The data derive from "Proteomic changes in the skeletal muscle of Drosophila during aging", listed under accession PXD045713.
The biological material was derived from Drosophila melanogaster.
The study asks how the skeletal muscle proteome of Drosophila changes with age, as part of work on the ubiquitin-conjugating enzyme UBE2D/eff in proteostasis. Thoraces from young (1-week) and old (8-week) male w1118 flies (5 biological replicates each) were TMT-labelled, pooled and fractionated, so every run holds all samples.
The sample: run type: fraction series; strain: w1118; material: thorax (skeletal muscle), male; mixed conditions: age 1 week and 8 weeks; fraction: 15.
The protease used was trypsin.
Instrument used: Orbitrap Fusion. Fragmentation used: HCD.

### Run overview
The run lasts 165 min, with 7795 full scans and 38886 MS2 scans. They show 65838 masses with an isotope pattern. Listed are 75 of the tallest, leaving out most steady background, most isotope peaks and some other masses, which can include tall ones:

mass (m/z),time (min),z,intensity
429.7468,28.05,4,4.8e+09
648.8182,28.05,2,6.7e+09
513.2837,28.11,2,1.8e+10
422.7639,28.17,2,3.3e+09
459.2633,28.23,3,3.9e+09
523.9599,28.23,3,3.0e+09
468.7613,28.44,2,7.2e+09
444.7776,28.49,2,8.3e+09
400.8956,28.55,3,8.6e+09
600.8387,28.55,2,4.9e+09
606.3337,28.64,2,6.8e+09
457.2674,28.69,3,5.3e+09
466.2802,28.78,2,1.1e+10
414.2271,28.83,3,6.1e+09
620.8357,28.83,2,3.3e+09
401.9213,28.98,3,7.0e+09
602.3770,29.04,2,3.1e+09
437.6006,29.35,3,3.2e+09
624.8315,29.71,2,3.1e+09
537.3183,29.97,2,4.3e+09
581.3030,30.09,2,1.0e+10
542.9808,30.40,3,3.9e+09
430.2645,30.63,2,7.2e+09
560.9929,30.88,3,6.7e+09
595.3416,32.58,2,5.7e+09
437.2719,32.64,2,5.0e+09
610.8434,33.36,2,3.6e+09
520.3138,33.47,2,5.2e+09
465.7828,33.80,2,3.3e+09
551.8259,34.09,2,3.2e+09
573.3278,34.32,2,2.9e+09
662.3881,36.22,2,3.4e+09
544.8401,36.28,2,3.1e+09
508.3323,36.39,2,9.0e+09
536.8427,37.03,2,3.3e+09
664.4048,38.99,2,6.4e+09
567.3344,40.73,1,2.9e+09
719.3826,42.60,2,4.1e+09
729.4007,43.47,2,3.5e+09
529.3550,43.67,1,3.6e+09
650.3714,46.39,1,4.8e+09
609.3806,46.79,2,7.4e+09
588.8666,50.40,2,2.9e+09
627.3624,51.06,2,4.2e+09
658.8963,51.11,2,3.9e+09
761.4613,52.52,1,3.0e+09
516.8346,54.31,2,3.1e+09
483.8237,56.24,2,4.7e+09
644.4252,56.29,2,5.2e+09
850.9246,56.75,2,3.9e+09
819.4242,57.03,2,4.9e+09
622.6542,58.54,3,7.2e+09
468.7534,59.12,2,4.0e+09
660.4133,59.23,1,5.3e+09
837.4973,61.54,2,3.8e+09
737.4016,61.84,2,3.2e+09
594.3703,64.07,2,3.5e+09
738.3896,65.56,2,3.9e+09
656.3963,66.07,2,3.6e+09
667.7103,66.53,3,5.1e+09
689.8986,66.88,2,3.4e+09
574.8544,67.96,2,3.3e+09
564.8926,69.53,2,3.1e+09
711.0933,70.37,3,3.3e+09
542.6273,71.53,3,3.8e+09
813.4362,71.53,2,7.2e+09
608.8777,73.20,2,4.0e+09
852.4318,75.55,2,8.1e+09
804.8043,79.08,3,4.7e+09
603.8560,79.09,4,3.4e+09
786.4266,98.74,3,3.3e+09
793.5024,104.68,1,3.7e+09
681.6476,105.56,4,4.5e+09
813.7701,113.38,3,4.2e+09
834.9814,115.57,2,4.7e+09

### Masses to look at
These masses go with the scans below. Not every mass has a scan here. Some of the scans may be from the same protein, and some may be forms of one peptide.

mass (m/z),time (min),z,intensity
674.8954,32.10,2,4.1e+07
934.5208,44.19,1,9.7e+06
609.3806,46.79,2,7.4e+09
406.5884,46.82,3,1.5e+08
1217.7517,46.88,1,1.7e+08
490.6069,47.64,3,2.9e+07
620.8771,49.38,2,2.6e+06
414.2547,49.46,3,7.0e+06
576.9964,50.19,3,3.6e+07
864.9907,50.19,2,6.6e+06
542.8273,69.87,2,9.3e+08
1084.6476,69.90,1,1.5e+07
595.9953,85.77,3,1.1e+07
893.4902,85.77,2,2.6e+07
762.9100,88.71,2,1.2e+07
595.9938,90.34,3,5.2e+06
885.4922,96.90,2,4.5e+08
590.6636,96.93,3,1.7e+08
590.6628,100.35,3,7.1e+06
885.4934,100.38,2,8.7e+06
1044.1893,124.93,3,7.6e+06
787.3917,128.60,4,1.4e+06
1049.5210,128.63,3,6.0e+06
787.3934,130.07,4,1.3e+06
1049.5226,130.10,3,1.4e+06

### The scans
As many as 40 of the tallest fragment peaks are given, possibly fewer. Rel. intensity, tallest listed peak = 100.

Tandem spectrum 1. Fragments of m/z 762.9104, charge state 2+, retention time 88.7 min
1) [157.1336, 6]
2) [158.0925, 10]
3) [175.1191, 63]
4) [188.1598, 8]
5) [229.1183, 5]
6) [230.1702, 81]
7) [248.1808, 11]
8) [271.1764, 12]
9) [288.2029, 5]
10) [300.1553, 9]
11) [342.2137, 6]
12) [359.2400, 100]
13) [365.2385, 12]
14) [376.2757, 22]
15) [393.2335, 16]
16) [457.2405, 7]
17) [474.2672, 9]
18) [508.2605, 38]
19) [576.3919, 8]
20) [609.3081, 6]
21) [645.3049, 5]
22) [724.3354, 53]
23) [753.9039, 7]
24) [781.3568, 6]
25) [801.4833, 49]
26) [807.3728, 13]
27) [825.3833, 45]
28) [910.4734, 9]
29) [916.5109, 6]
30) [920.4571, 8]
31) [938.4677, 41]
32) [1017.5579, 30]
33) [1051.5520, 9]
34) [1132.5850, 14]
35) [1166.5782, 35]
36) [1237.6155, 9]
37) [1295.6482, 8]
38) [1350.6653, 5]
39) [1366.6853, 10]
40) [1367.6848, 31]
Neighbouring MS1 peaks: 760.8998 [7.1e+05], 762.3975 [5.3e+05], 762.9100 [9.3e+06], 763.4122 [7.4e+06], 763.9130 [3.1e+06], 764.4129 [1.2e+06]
Fragment annotation:
* 175.1191 = y1
* 288.2029 = y2
* 359.2400 = y3
* 474.2672 = y4
* 801.4833 = y7
* 916.5109 = y8
* 1017.5579 = y9
* 1132.5850 = y10
* 393.2335 = b1
* 508.2605 = b2
* 609.3081 = b3
* 724.3354 = b4
* 825.3833 = b5
* 938.4677 = b6
* 1051.5520 = b7
* 1166.5782 = b8
* 1237.6155 = b9
* 158.0925 = y1-NH3
* 271.1764 = y2-NH3
* 342.2137 = y3-NH3
* 457.2405 = y4-NH3
* 807.3728 = b5-H2O
* 920.4571 = b6-H2O
* 365.2385 = a1
* 910.4734 = a6
* 753.9039 = precursor-H2O++
* 229.1183 = int(ID)
* 300.1553 = int(IDA)
* 230.1702 = tag ion
Suggested sequence: (+229.16)-YDTDTLIDALR
Certainty: 0.99
Other possibilities: n/a
Protein: CG7953 protein (CG7953, A0APJ2)

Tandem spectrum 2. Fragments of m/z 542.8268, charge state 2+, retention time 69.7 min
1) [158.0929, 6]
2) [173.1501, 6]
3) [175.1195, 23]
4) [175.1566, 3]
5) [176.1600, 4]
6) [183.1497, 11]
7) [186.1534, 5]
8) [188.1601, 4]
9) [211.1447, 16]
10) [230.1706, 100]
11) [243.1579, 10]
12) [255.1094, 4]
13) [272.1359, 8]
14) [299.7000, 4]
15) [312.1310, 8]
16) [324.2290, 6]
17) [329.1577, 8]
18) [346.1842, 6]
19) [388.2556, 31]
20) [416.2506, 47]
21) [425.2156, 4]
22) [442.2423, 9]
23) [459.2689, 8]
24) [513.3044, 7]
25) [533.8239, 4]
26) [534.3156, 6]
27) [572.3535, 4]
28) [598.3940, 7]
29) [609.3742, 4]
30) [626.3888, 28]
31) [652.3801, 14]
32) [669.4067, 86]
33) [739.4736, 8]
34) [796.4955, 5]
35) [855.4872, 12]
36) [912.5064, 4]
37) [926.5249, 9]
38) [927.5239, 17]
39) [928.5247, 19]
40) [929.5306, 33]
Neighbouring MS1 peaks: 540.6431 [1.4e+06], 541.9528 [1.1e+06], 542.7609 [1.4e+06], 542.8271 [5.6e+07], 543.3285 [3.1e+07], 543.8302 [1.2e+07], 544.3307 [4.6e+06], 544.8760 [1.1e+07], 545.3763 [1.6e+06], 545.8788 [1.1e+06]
Fragment annotation:
* 175.1195 = y1
* 346.1842 = y3
* 459.2689 = y4
* 572.3535 = y5
* 669.4067 = y6
* 416.2506 = b1
* 513.3044 = b2
* 626.3888 = b3
* 739.4736 = b4
* 796.4955 = b5
* 158.0929 = y1-NH3
* 272.1359 = y2-NH3
* 329.1577 = y3-NH3
* 442.2423 = y4-NH3
* 652.3801 = y6-NH3
* 388.2556 = a1
* 598.3940 = a3
* 533.8239 = precursor-H2O++
* 534.3156 = precursor-NH3++
* 183.1497 = int(PI-CO)
* 211.1447 = int(PI)
* 324.2290 = int(PII)
* 230.1706 = tag ion
Suggested sequence: (+229.16)-WPIIGNR
Certainty: 0.99
Other possibilities: n/a
Protein: Glycerol-3-phosphate dehydrogenase (Gpo1, Q7K569)

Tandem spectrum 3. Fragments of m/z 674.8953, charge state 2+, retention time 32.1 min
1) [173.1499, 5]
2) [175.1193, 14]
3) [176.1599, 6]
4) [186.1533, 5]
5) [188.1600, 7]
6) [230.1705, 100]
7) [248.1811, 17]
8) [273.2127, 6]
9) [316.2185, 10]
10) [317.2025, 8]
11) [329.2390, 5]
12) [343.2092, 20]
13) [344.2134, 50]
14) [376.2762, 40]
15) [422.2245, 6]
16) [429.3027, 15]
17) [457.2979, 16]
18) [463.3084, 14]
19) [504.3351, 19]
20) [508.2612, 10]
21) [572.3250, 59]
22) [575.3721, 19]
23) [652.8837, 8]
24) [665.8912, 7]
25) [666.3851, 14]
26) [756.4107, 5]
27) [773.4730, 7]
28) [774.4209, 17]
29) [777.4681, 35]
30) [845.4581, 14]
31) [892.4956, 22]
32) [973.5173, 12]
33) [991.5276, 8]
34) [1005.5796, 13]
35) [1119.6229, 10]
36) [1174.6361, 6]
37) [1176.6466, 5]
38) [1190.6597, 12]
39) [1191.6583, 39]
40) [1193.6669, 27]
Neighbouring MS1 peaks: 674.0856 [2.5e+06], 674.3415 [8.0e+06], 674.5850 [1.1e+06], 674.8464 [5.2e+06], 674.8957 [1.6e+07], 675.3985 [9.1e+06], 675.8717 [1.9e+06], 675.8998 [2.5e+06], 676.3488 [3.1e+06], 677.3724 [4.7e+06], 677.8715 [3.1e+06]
Fragment annotation:
* 376.2762 = y1
* 504.3351 = y2
* 575.3721 = y3
* 777.4681 = y5
* 892.4956 = y6
* 1005.5796 = y7
* 344.2134 = b1
* 457.2979 = b2
* 572.3250 = b3
* 774.4209 = b5
* 845.4581 = b6
* 973.5173 = b7
* 756.4107 = b5-H2O
* 316.2185 = a1
* 429.3027 = a2
* 665.8912 = precursor-H2O++
* 666.3851 = precursor-NH3++
* 230.1705 = tag ion
Suggested sequence: (+229.16)-NIDTTAQK(+229.16)
Certainty: 0.99
Other possibilities: n/a
Protein: CG7953 protein (CG7953, A0APJ2)

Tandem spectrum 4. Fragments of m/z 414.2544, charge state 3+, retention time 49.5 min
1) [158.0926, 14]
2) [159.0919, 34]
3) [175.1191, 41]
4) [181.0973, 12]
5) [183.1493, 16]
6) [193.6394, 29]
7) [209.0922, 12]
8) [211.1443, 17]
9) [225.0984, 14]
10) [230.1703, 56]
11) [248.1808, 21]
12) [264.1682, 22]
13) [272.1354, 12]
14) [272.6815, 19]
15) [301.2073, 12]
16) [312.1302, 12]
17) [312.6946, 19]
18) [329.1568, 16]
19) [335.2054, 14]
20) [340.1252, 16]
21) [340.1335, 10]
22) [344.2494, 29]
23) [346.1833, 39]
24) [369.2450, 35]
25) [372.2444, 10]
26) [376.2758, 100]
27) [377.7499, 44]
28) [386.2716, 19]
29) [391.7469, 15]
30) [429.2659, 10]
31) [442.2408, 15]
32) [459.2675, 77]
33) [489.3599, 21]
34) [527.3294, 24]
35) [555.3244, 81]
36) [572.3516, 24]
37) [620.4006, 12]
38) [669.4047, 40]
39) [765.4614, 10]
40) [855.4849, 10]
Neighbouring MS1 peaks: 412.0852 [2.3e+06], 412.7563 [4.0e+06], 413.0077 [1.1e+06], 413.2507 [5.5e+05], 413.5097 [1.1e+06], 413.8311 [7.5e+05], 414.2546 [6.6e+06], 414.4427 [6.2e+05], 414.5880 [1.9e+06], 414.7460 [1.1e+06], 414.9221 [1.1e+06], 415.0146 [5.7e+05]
Relative to scan 2, the neutral mass is about 156.10 Da heavier. The peaks in common include that scan's y1, y3 and y4. Moved by the same mass: that scan's b1 to 572.3516 (b2 here), b2 to 669.4047 (b3 here).
Fragment annotation:
* 175.1191 = y1
* 346.1833 = y3
* 459.2675 = y4
* 855.4849 = y7
* 386.2716 = b1
* 193.6394 = b1++
* 572.3516 = b2
* 669.4047 = b3
* 335.2054 = b3++
* 391.7469 = b4++
* 158.0926 = y1-NH3
* 272.1354 = y2-NH3
* 329.1568 = y3-NH3
* 442.2408 = y4-NH3
* 555.3244 = b2-NH3
* 765.4614 = b4-NH3
* 183.1493 = int(PI-CO)
* 211.1443 = int(PI)
* 159.0919 = imm W
* 230.1703 = tag ion
Suggested sequence: (+229.16)-RWPIIGNR
Certainty: 0.99
Other possibilities: n/a
Protein: Glycerol-3-phosphate dehydrogenase (Gpo1, Q7K569)

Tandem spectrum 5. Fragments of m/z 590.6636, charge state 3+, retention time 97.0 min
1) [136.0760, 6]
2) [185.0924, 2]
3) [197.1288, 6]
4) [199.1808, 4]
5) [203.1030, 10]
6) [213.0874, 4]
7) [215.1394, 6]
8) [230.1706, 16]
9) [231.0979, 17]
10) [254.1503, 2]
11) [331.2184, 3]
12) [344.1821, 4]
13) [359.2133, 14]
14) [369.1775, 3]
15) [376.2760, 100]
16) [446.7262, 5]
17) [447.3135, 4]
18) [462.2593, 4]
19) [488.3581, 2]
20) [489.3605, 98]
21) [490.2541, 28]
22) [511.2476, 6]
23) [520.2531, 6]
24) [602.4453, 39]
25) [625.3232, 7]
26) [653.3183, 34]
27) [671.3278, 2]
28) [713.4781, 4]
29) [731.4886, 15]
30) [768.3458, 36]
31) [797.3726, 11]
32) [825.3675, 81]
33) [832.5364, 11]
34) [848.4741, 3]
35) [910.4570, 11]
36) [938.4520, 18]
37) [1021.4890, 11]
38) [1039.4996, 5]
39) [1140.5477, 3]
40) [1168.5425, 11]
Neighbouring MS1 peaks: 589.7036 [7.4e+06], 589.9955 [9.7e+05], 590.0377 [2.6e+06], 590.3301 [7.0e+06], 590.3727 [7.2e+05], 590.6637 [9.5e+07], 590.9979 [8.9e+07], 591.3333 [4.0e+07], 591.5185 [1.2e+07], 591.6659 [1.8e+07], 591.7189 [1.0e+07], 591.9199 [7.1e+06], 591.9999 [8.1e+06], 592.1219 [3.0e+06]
Fragment annotation:
* 376.2760 = y1
* 489.3605 = y2
* 602.4453 = y3
* 731.4886 = y4
* 832.5364 = y5
* 359.2133 = b1
* 490.2541 = b2
* 653.3183 = b3
* 768.3458 = b4
* 825.3675 = b5
* 938.4520 = b6
* 1039.4996 = b7
* 1168.5425 = b8
* 713.4781 = y4-H2O
* 1021.4890 = b7-H2O
* 331.2184 = a1
* 462.2593 = a2
* 625.3232 = a3
* 797.3726 = a5
* 910.4570 = a6
* 1140.5477 = a8
* 197.1288 = int(IT-H2O)
* 203.1030 = int(TE-CO)
* 213.0874 = int(TE-H2O)
* 215.1394 = int(IT)
* 231.0979 = int(TE)
* 344.1821 = int(ITE)
* 136.0760 = imm Y
* 230.1706 = tag ion
Suggested sequence: (+229.16)-EMYDGITELIK(+229.16)
Certainty: 0.99
Other possibilities: n/a
Protein: Arginine kinase 1 (Argk1, P48610)

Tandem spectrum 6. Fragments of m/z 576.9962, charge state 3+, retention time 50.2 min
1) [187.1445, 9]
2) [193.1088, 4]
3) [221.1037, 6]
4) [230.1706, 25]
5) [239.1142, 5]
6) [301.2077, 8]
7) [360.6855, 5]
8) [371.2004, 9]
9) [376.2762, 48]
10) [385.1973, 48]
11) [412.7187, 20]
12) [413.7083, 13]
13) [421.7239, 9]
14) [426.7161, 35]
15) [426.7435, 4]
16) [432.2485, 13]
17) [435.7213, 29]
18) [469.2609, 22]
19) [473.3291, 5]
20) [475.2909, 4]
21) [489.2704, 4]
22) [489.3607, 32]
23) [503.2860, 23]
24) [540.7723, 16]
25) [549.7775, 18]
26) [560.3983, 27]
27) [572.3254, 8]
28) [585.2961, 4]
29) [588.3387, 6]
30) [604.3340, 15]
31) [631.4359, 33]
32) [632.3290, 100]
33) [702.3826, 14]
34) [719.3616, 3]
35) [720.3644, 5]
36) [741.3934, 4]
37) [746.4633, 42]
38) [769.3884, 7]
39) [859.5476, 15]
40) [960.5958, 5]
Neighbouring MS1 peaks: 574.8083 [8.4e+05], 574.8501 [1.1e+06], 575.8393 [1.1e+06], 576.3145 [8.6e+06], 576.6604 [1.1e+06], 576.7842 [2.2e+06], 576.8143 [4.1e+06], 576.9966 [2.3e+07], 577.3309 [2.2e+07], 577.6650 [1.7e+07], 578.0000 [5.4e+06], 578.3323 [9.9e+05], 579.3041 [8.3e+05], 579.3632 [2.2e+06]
Fragment annotation:
* 376.2762 = y1
* 489.3607 = y2
* 560.3983 = y3
* 631.4359 = y4
* 746.4633 = y5
* 859.5476 = y6
* 960.5958 = y7
* 301.2077 = b1
* 432.2485 = b2
* 503.2860 = b3
* 632.3290 = b4
* 769.3884 = b5
* 385.1973 = b5++
* 435.7213 = b6++
* 549.7775 = b8++
* 585.2961 = b9++
* 426.7161 = b6-H2O++
* 540.7723 = b8-H2O++
* 475.2909 = a3
* 604.3340 = a4
* 741.3934 = a5
* 221.1037 = int(HT-H2O)
* 239.1142 = int(HT)
* 230.1706 = tag ion
Suggested sequence: (+229.16)-AMAEHTIDAAIK(+229.16)
Certainty: 0.99
Other possibilities: n/a
Protein: Glycerol-3-phosphate dehydrogenase (Gpo1, Q7K569)

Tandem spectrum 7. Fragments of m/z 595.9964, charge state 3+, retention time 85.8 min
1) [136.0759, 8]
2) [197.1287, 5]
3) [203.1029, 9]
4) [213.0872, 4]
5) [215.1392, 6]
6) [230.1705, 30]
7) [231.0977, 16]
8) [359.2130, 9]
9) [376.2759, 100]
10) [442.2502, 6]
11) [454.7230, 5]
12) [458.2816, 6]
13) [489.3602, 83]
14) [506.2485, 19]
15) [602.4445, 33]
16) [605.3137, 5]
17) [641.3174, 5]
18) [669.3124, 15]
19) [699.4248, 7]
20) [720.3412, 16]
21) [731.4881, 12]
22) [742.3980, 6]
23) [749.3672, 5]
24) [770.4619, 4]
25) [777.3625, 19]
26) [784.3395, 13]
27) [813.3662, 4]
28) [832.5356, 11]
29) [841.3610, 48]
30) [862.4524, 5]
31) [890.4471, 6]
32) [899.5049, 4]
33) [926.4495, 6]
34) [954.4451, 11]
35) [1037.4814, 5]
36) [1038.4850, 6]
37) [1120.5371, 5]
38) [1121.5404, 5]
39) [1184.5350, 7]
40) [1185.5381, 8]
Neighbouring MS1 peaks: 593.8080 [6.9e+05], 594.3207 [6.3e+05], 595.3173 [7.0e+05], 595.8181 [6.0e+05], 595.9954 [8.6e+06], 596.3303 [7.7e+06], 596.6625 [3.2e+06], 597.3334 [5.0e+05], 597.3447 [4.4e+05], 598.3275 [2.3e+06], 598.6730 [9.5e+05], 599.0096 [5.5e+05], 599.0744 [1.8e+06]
Compared with scan 5, this peptide measures about 16.00 Da heavier. Shared peaks include that scan's b1, y1, y2, y3, y4 and y5. Shifted by that mass: scan 5's b2 to 506.2485, b3 to 669.3124, b4 to 784.3395, b5 to 841.3610, b6 to 954.4451.
Fragment annotation:
* 376.2759 = y1
* 489.3602 = y2
* 602.4445 = y3
* 731.4881 = y4
* 832.5356 = y5
* 359.2130 = b1
* 506.2485 = b2
* 669.3124 = b3
* 784.3395 = b4
* 841.3610 = b5
* 954.4451 = b6
* 1184.5350 = b8
* 442.2502 = b2-CH4SO
* 605.3137 = b3-CH4SO
* 720.3412 = b4-CH4SO
* 777.3625 = b5-CH4SO
* 890.4471 = b6-CH4SO
* 1037.4814 = b7-H2O
* 1120.5371 = b8-CH4SO
* 641.3174 = a3
* 813.3662 = a5
* 926.4495 = a6
* 197.1287 = int(IT-H2O)
* 203.1029 = int(TE-CO)
* 213.0872 = int(TE-H2O)
* 215.1392 = int(IT)
* 231.0977 = int(TE)
* 136.0759 = imm Y
* 230.1705 = tag ion
* 1038.4850 = b7-H2O M+1
* 1121.5404 = b8-CH4SO M+1
* 1185.5381 = b8 M+1
Suggested sequence: (+229.16)-EM(+15.99)YDGITELIK(+229.16)
Certainty: 0.99
Other possibilities: n/a
Protein: Arginine kinase 1 (Argk1, P48610)

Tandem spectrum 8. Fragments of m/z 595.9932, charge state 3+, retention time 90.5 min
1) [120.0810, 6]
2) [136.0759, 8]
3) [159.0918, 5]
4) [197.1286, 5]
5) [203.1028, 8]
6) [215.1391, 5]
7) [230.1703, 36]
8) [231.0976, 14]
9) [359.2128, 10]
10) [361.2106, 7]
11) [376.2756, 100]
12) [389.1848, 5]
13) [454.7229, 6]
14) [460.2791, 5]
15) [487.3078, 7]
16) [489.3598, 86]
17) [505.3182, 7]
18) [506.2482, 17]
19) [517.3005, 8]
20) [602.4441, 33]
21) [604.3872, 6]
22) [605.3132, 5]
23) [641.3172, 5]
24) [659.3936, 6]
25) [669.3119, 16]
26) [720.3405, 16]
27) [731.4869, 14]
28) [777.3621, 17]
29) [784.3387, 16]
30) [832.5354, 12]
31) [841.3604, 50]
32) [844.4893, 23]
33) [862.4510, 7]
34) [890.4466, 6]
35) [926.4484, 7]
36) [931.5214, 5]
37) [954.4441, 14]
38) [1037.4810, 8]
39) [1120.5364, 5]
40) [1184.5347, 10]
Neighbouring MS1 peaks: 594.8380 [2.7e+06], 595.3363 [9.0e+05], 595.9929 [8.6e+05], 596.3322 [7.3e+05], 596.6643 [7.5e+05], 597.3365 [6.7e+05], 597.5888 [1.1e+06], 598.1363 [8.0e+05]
The same precursor as scan 7, but 5 min later. Recurring here: that scan's b5, b6, b8, y1, y2, y3, y4 and y5.
Fragment annotation:
* 376.2756 = y1
* 489.3598 = y2
* 602.4441 = y3
* 731.4869 = y4
* 832.5354 = y5
* 359.2128 = b1
* 506.2482 = b2
* 669.3119 = b3
* 784.3387 = b4
* 841.3604 = b5
* 954.4441 = b6
* 1184.5347 = b8
* 605.3132 = b3-CH4SO
* 720.3405 = b4-CH4SO
* 777.3621 = b5-CH4SO
* 890.4466 = b6-CH4SO
* 1037.4810 = b7-H2O
* 1120.5364 = b8-CH4SO
* 641.3172 = a3
* 926.4484 = a6
* 197.1286 = int(IT-H2O)
* 203.1028 = int(TE-CO)
* 215.1391 = int(IT)
* 231.0976 = int(TE)
* 136.0759 = imm Y
* 230.1703 = tag ion
Suggested sequence: (+229.16)-EM(+15.99)YDGITELIK(+229.16)
Certainty: 0.99
Other possibilities: n/a
Protein: Arginine kinase 1 (Argk1, P48610)

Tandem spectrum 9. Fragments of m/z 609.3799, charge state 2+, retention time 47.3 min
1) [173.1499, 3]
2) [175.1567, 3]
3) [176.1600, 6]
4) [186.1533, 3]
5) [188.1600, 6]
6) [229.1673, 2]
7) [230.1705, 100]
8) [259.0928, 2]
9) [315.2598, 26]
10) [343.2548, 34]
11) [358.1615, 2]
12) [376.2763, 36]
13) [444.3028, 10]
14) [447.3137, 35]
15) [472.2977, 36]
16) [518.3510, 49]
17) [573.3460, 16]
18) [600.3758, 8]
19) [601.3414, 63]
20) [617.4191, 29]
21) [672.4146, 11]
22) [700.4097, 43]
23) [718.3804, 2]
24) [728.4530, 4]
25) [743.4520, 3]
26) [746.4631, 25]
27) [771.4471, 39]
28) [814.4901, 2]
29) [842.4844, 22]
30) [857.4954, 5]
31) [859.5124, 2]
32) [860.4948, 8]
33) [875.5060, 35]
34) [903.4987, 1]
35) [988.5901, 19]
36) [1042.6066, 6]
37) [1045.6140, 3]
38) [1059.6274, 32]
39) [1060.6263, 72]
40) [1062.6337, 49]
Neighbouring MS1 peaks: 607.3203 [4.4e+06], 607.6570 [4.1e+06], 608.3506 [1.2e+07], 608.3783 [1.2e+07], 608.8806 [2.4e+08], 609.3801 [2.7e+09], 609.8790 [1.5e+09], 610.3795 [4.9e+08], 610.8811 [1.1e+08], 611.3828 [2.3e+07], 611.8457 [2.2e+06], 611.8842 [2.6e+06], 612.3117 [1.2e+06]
Fragment annotation:
* 376.2763 = y1
* 447.3137 = y2
* 518.3510 = y3
* 617.4191 = y4
* 746.4631 = y5
* 875.5060 = y6
* 343.2548 = b1
* 472.2977 = b2
* 601.3414 = b3
* 700.4097 = b4
* 771.4471 = b5
* 842.4844 = b6
* 728.4530 = y5-H2O
* 857.4954 = y6-H2O
* 315.2598 = a1
* 444.3028 = a2
* 573.3460 = a3
* 672.4146 = a4
* 743.4520 = a5
* 814.4901 = a6
* 600.3758 = precursor-H2O++
* 259.0928 = int(EE)
* 358.1615 = int(EEV)
* 230.1705 = tag ion
Suggested sequence: (+229.16)-LEEVAAK(+229.16)
Certainty: 0.99
Other possibilities: n/a
Protein: Arginine kinase 1 (Argk1, P48610)

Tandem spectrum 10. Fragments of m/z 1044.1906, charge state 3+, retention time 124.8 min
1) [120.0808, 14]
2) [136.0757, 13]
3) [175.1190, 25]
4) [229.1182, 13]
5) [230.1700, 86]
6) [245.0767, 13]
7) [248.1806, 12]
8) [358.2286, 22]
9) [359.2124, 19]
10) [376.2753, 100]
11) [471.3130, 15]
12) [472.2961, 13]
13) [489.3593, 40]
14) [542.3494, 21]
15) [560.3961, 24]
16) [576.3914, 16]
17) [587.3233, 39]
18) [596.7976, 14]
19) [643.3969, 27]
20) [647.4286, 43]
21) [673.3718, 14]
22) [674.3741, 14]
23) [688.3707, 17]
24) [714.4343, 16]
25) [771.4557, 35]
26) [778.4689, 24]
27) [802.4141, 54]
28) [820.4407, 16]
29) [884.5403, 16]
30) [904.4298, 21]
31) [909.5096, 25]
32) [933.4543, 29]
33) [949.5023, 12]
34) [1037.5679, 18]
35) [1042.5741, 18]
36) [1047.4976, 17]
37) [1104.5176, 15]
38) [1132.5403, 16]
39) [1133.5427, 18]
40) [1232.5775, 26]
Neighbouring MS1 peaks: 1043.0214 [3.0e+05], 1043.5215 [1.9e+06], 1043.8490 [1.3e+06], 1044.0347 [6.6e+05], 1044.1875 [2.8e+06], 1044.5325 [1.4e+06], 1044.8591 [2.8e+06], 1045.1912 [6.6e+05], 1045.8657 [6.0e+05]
Fragment annotation:
* 376.2753 = y1
* 489.3593 = y2
* 560.3961 = y3
* 647.4286 = y4
* 778.4689 = y5
* 909.5096 = y6
* 1037.5679 = y7
* 359.2124 = b1
* 472.2961 = b2
* 587.3233 = b3
* 688.3707 = b4
* 802.4141 = b5
* 933.4543 = b6
* 1047.4976 = b7
* 1104.5176 = b8
* 1232.5775 = b9
* 229.1182 = int(ID)
* 245.0767 = int(DE)
* 136.0757 = imm Y
* 230.1700 = tag ion
Suggested sequence: (+229.16)-EIDTNMNGQVELDEYLQMMSAIK(+229.16)
Certainty: 0.99
Other possibilities: n/a
Protein: Glycerol-3-phosphate dehydrogenase (Gpo1, Q7K569)
Further peaks fit a co-eluting peptide: (+229.16)-QLATQLGNEVEDQNNILDNLANAMDR/3 at m/z 1043.52, with y1 175.1190, b2 471.3130, b3 542.3494, b4 643.3969, b5 771.4557, b6 884.5403, y8 904.4298, y10 1132.5403

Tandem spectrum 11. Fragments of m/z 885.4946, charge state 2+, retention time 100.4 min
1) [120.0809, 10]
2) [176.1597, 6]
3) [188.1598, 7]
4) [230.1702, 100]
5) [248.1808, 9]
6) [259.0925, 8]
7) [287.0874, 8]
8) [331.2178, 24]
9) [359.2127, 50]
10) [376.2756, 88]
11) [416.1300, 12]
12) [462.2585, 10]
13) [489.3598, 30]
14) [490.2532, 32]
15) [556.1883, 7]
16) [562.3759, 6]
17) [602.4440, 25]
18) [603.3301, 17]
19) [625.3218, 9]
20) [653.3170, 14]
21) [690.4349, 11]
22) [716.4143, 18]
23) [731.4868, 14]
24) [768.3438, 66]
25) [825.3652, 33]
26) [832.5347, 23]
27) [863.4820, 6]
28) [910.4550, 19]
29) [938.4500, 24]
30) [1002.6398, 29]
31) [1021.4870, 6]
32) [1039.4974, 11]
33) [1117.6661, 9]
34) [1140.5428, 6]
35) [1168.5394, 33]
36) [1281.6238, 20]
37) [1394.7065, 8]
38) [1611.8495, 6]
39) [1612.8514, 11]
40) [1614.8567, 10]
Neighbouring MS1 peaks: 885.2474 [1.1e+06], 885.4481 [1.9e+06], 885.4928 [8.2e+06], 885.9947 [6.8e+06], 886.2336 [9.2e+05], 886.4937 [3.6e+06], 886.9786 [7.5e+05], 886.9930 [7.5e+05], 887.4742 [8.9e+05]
Same neutral mass as scan 5, in a different charge state, but 3 min later. Recurring here: scan 5's b6, b7, b8, y1, y2, y3, y4 and y5.
Fragment annotation:
* 376.2756 = y1
* 489.3598 = y2
* 602.4440 = y3
* 731.4868 = y4
* 832.5347 = y5
* 1002.6398 = y7
* 1117.6661 = y8
* 359.2127 = b1
* 490.2532 = b2
* 653.3170 = b3
* 768.3438 = b4
* 825.3652 = b5
* 938.4500 = b6
* 1039.4974 = b7
* 1168.5394 = b8
* 1281.6238 = b9
* 1394.7065 = b10
* 1021.4870 = b7-H2O
* 331.2178 = a1
* 462.2585 = a2
* 625.3218 = a3
* 910.4550 = a6
* 1140.5428 = a8
* 230.1702 = tag ion
Suggested sequence: (+229.16)-EMYDGITELIK(+229.16)
Certainty: 0.99
Other possibilities: n/a
Protein: Arginine kinase 1 (Argk1, P48610)

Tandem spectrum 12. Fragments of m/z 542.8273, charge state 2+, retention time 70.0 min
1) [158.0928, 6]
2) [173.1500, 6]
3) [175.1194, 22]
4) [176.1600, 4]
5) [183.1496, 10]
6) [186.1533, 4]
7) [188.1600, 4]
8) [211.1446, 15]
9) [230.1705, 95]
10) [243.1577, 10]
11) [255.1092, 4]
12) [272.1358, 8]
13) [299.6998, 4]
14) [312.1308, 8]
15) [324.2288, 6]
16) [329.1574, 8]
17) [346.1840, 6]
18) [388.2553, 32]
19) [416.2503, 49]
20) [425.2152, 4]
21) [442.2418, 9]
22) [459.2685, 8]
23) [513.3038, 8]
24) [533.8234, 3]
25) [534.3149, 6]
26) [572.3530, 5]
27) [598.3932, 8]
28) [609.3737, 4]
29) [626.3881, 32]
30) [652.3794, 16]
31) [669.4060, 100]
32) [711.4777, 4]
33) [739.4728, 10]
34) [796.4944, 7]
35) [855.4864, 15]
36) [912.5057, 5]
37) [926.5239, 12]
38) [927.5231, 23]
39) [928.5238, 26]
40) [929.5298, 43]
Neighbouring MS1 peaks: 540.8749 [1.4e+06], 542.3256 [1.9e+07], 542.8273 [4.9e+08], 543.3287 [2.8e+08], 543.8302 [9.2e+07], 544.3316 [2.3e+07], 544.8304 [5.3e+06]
Same precursor as scan 2 and at about the same time. Shared peaks include scan 2's b3, b4, b5, y1, y3, y4, y5 and y6.
Fragment annotation:
* 175.1194 = y1
* 346.1840 = y3
* 459.2685 = y4
* 572.3530 = y5
* 669.4060 = y6
* 416.2503 = b1
* 513.3038 = b2
* 626.3881 = b3
* 739.4728 = b4
* 796.4944 = b5
* 158.0928 = y1-NH3
* 272.1358 = y2-NH3
* 329.1574 = y3-NH3
* 442.2418 = y4-NH3
* 652.3794 = y6-NH3
* 388.2553 = a1
* 598.3932 = a3
* 711.4777 = a4
* 533.8234 = precursor-H2O++
* 534.3149 = precursor-NH3++
* 183.1496 = int(PI-CO)
* 211.1446 = int(PI)
* 324.2288 = int(PII)
* 230.1705 = tag ion
Suggested sequence: (+229.16)-WPIIGNR
Certainty: 0.99
Other possibilities: n/a
Protein: Glycerol-3-phosphate dehydrogenase (Gpo1, Q7K569)

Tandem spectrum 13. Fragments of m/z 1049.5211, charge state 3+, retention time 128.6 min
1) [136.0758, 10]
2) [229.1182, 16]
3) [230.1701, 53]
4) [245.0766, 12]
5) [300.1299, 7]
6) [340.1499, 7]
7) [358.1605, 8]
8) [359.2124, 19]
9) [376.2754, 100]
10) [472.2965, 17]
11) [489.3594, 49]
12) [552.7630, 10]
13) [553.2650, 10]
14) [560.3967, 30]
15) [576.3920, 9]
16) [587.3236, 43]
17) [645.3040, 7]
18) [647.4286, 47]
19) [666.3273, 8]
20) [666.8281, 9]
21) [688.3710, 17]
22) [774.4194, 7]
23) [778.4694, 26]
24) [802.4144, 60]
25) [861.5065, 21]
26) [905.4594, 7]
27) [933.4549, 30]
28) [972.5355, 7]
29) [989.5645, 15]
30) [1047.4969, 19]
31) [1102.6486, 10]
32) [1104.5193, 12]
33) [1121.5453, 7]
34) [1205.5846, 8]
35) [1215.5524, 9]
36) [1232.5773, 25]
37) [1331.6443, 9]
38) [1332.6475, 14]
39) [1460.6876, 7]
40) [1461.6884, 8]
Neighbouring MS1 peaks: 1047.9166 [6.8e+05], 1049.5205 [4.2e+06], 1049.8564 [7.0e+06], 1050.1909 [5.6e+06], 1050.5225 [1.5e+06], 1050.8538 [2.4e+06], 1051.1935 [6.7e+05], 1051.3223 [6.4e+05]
Compared with scan 10, this peptide measures about 15.99 Da heavier. The peaks in common include that scan's b7, b8, b9, y1, y2, y3, y4 and y5.
Fragment annotation:
* 376.2754 = y1
* 489.3594 = y2
* 560.3967 = y3
* 647.4286 = y4
* 778.4694 = y5
* 359.2124 = b1
* 472.2965 = b2
* 587.3236 = b3
* 688.3710 = b4
* 802.4144 = b5
* 933.4549 = b6
* 1047.4969 = b7
* 1104.5193 = b8
* 1232.5773 = b9
* 1331.6443 = b10
* 1460.6876 = b11
* 861.5065 = y6-CH4SO
* 989.5645 = y7-CH4SO
* 1102.6486 = y8-CH4SO
* 1215.5524 = b9-NH3
* 774.4194 = a5
* 905.4594 = a6
* 229.1182 = int(ID)
* 245.0766 = int(DE)
* 300.1299 = int(NGQ)
* 340.1499 = int(ELD-H2O)
* 358.1605 = int(ELD)
* 136.0758 = imm Y
* 230.1701 = tag ion
* 1332.6475 = b10 M+1
* 1461.6884 = b11 M+1
Suggested sequence: (+229.16)-EIDTNMNGQVELDEYLQM(+15.99)MSAIK(+229.16)
Certainty: 0.98
Other possibilities: n/a
Protein: Glycerol-3-phosphate dehydrogenase (Gpo1, Q7K569)

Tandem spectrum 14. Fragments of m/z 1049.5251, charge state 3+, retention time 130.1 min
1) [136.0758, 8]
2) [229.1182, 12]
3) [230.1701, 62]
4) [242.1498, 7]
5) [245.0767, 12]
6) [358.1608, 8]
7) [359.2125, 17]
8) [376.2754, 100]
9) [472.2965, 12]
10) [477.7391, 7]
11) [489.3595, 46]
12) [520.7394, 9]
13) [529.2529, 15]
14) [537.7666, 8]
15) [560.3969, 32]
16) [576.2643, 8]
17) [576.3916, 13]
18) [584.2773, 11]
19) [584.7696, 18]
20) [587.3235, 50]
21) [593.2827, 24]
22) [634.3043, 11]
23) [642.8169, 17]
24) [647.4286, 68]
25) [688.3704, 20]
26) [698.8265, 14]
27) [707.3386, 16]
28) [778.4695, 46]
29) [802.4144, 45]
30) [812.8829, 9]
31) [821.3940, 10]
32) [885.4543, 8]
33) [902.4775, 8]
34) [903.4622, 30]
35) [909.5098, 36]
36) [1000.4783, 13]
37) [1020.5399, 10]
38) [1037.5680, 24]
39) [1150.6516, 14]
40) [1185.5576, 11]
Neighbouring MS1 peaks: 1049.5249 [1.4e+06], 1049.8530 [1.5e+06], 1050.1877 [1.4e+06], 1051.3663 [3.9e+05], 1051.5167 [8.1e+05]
Same precursor as scan 13, but 2 min later. A modification may sit on another residue here, which would move the fragments between the two sites. Shared peaks include scan 13's b3, b4, b5, y1, y2, y3, y4 and y5.
Fragment annotation:
* 376.2754 = y1
* 489.3595 = y2
* 560.3969 = y3
* 647.4286 = y4
* 778.4695 = y5
* 909.5098 = y6
* 1037.5680 = y7
* 1150.6516 = y8
* 359.2125 = b1
* 472.2965 = b2
* 587.3235 = b3
* 688.3704 = b4
* 802.4144 = b5
* 1020.5399 = y7-NH3
* 885.4543 = b6-CH4SO
* 229.1182 = int(ID)
* 242.1498 = int(LQ)
* 245.0767 = int(DE)
* 358.1608 = int(ELD)
* 136.0758 = imm Y
* 230.1701 = tag ion
Suggested sequence: (+229.16)-EIDTNM(+15.99)NGQVELDEYLQMMSAIK(+229.16)
Certainty: 0.99
Other possibilities: n/a
Protein: Glycerol-3-phosphate dehydrogenase (Gpo1, Q7K569)

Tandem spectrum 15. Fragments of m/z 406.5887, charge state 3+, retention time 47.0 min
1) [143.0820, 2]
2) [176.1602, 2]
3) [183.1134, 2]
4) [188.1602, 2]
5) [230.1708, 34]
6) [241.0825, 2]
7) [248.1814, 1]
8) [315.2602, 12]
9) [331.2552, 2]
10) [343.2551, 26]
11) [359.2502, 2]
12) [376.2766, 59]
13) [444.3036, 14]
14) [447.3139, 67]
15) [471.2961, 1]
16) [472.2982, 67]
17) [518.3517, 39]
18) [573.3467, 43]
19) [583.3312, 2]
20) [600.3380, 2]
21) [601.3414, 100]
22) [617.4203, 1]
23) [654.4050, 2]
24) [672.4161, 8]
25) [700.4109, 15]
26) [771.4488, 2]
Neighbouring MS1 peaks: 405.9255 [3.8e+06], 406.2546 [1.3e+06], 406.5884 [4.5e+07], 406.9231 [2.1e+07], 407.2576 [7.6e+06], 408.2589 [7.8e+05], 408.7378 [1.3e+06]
The same neutral mass as scan 9, at another charge and at about the same time. Shared peaks include that scan's b2, b3, b4, b5, y1, y2, y3 and y4.
Fragment annotation:
* 376.2766 = y1
* 447.3139 = y2
* 518.3517 = y3
* 617.4203 = y4
* 343.2551 = b1
* 472.2982 = b2
* 601.3414 = b3
* 700.4109 = b4
* 771.4488 = b5
* 359.2502 = y1-NH3
* 583.3312 = b3-H2O
* 315.2602 = a1
* 444.3036 = a2
* 573.3467 = a3
* 672.4161 = a4
* 143.0820 = int(AA)
* 230.1708 = tag ion
Suggested sequence: (+229.16)-LEEVAAK(+229.16)
Certainty: 0.99
Other possibilities: n/a
Protein: Arginine kinase 1 (Argk1, P48610)

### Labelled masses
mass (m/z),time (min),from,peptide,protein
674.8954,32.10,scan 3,(+229.16)-NIDTTAQK(+229.16),CG7953 protein (A0APJ2)
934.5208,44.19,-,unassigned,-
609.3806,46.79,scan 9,(+229.16)-LEEVAAK(+229.16),Argk1
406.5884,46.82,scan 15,(+229.16)-LEEVAAK(+229.16),Argk1
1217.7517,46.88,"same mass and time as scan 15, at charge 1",(+229.16)-LEEVAAK(+229.16),Argk1
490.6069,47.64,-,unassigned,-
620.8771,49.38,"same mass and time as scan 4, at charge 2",(+229.16)-RWPIIGNR,Gpo1
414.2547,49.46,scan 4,(+229.16)-RWPIIGNR,Gpo1
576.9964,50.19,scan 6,(+229.16)-AMAEHTIDAAIK(+229.16),Gpo1
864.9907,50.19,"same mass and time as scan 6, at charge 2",(+229.16)-AMAEHTIDAAIK(+229.16),Gpo1
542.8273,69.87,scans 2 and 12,(+229.16)-WPIIGNR,Gpo1
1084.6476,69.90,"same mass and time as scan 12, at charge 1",(+229.16)-WPIIGNR,Gpo1
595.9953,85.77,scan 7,(+229.16)-EM(+15.99)YDGITELIK(+229.16),Argk1
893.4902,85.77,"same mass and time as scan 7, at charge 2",(+229.16)-EM(+15.99)YDGITELIK(+229.16),Argk1
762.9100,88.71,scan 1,(+229.16)-YDTDTLIDALR,CG7953 protein (A0APJ2)
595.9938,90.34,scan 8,(+229.16)-EM(+15.99)YDGITELIK(+229.16),Argk1
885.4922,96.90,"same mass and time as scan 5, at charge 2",(+229.16)-EMYDGITELIK(+229.16),Argk1
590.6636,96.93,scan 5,(+229.16)-EMYDGITELIK(+229.16),Argk1
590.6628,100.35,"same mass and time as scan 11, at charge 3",(+229.16)-EMYDGITELIK(+229.16),Argk1
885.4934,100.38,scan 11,(+229.16)-EMYDGITELIK(+229.16),Argk1
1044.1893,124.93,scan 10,(+229.16)-EIDTNMNGQVELDEYLQMMSAIK(+229.16),Gpo1
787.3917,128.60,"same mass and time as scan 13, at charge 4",(+229.16)-EIDTNMNGQVELDEYLQM(+15.99)MSAIK(+229.16),Gpo1
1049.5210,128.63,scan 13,(+229.16)-EIDTNMNGQVELDEYLQM(+15.99)MSAIK(+229.16),Gpo1
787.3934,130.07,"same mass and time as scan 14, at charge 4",(+229.16)-EIDTNM(+15.99)NGQVELDEYLQMMSAIK(+229.16),Gpo1
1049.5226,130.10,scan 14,(+229.16)-EIDTNM(+15.99)NGQVELDEYLQMMSAIK(+229.16),Gpo1

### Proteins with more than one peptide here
- Scans 1 and 3: 2 peptides of CG7953 protein (CG7953, A0APJ2). These scans cover residues 138-156 of its 297 residues.
- Scans 2, 4, 6, 10, 12, 13 and 14: 4 peptides of Glycerol-3-phosphate dehydrogenase (Gpo1, Q7K569). These scans cover residues 435-446, 513-520 and 665-687 of its 724 residues.
- Scans 5, 7, 8, 9, 11 and 15: 2 peptides of Arginine kinase 1 (Argk1, P48610). These scans cover residues 297-303 and 341-351 of its 356 residues.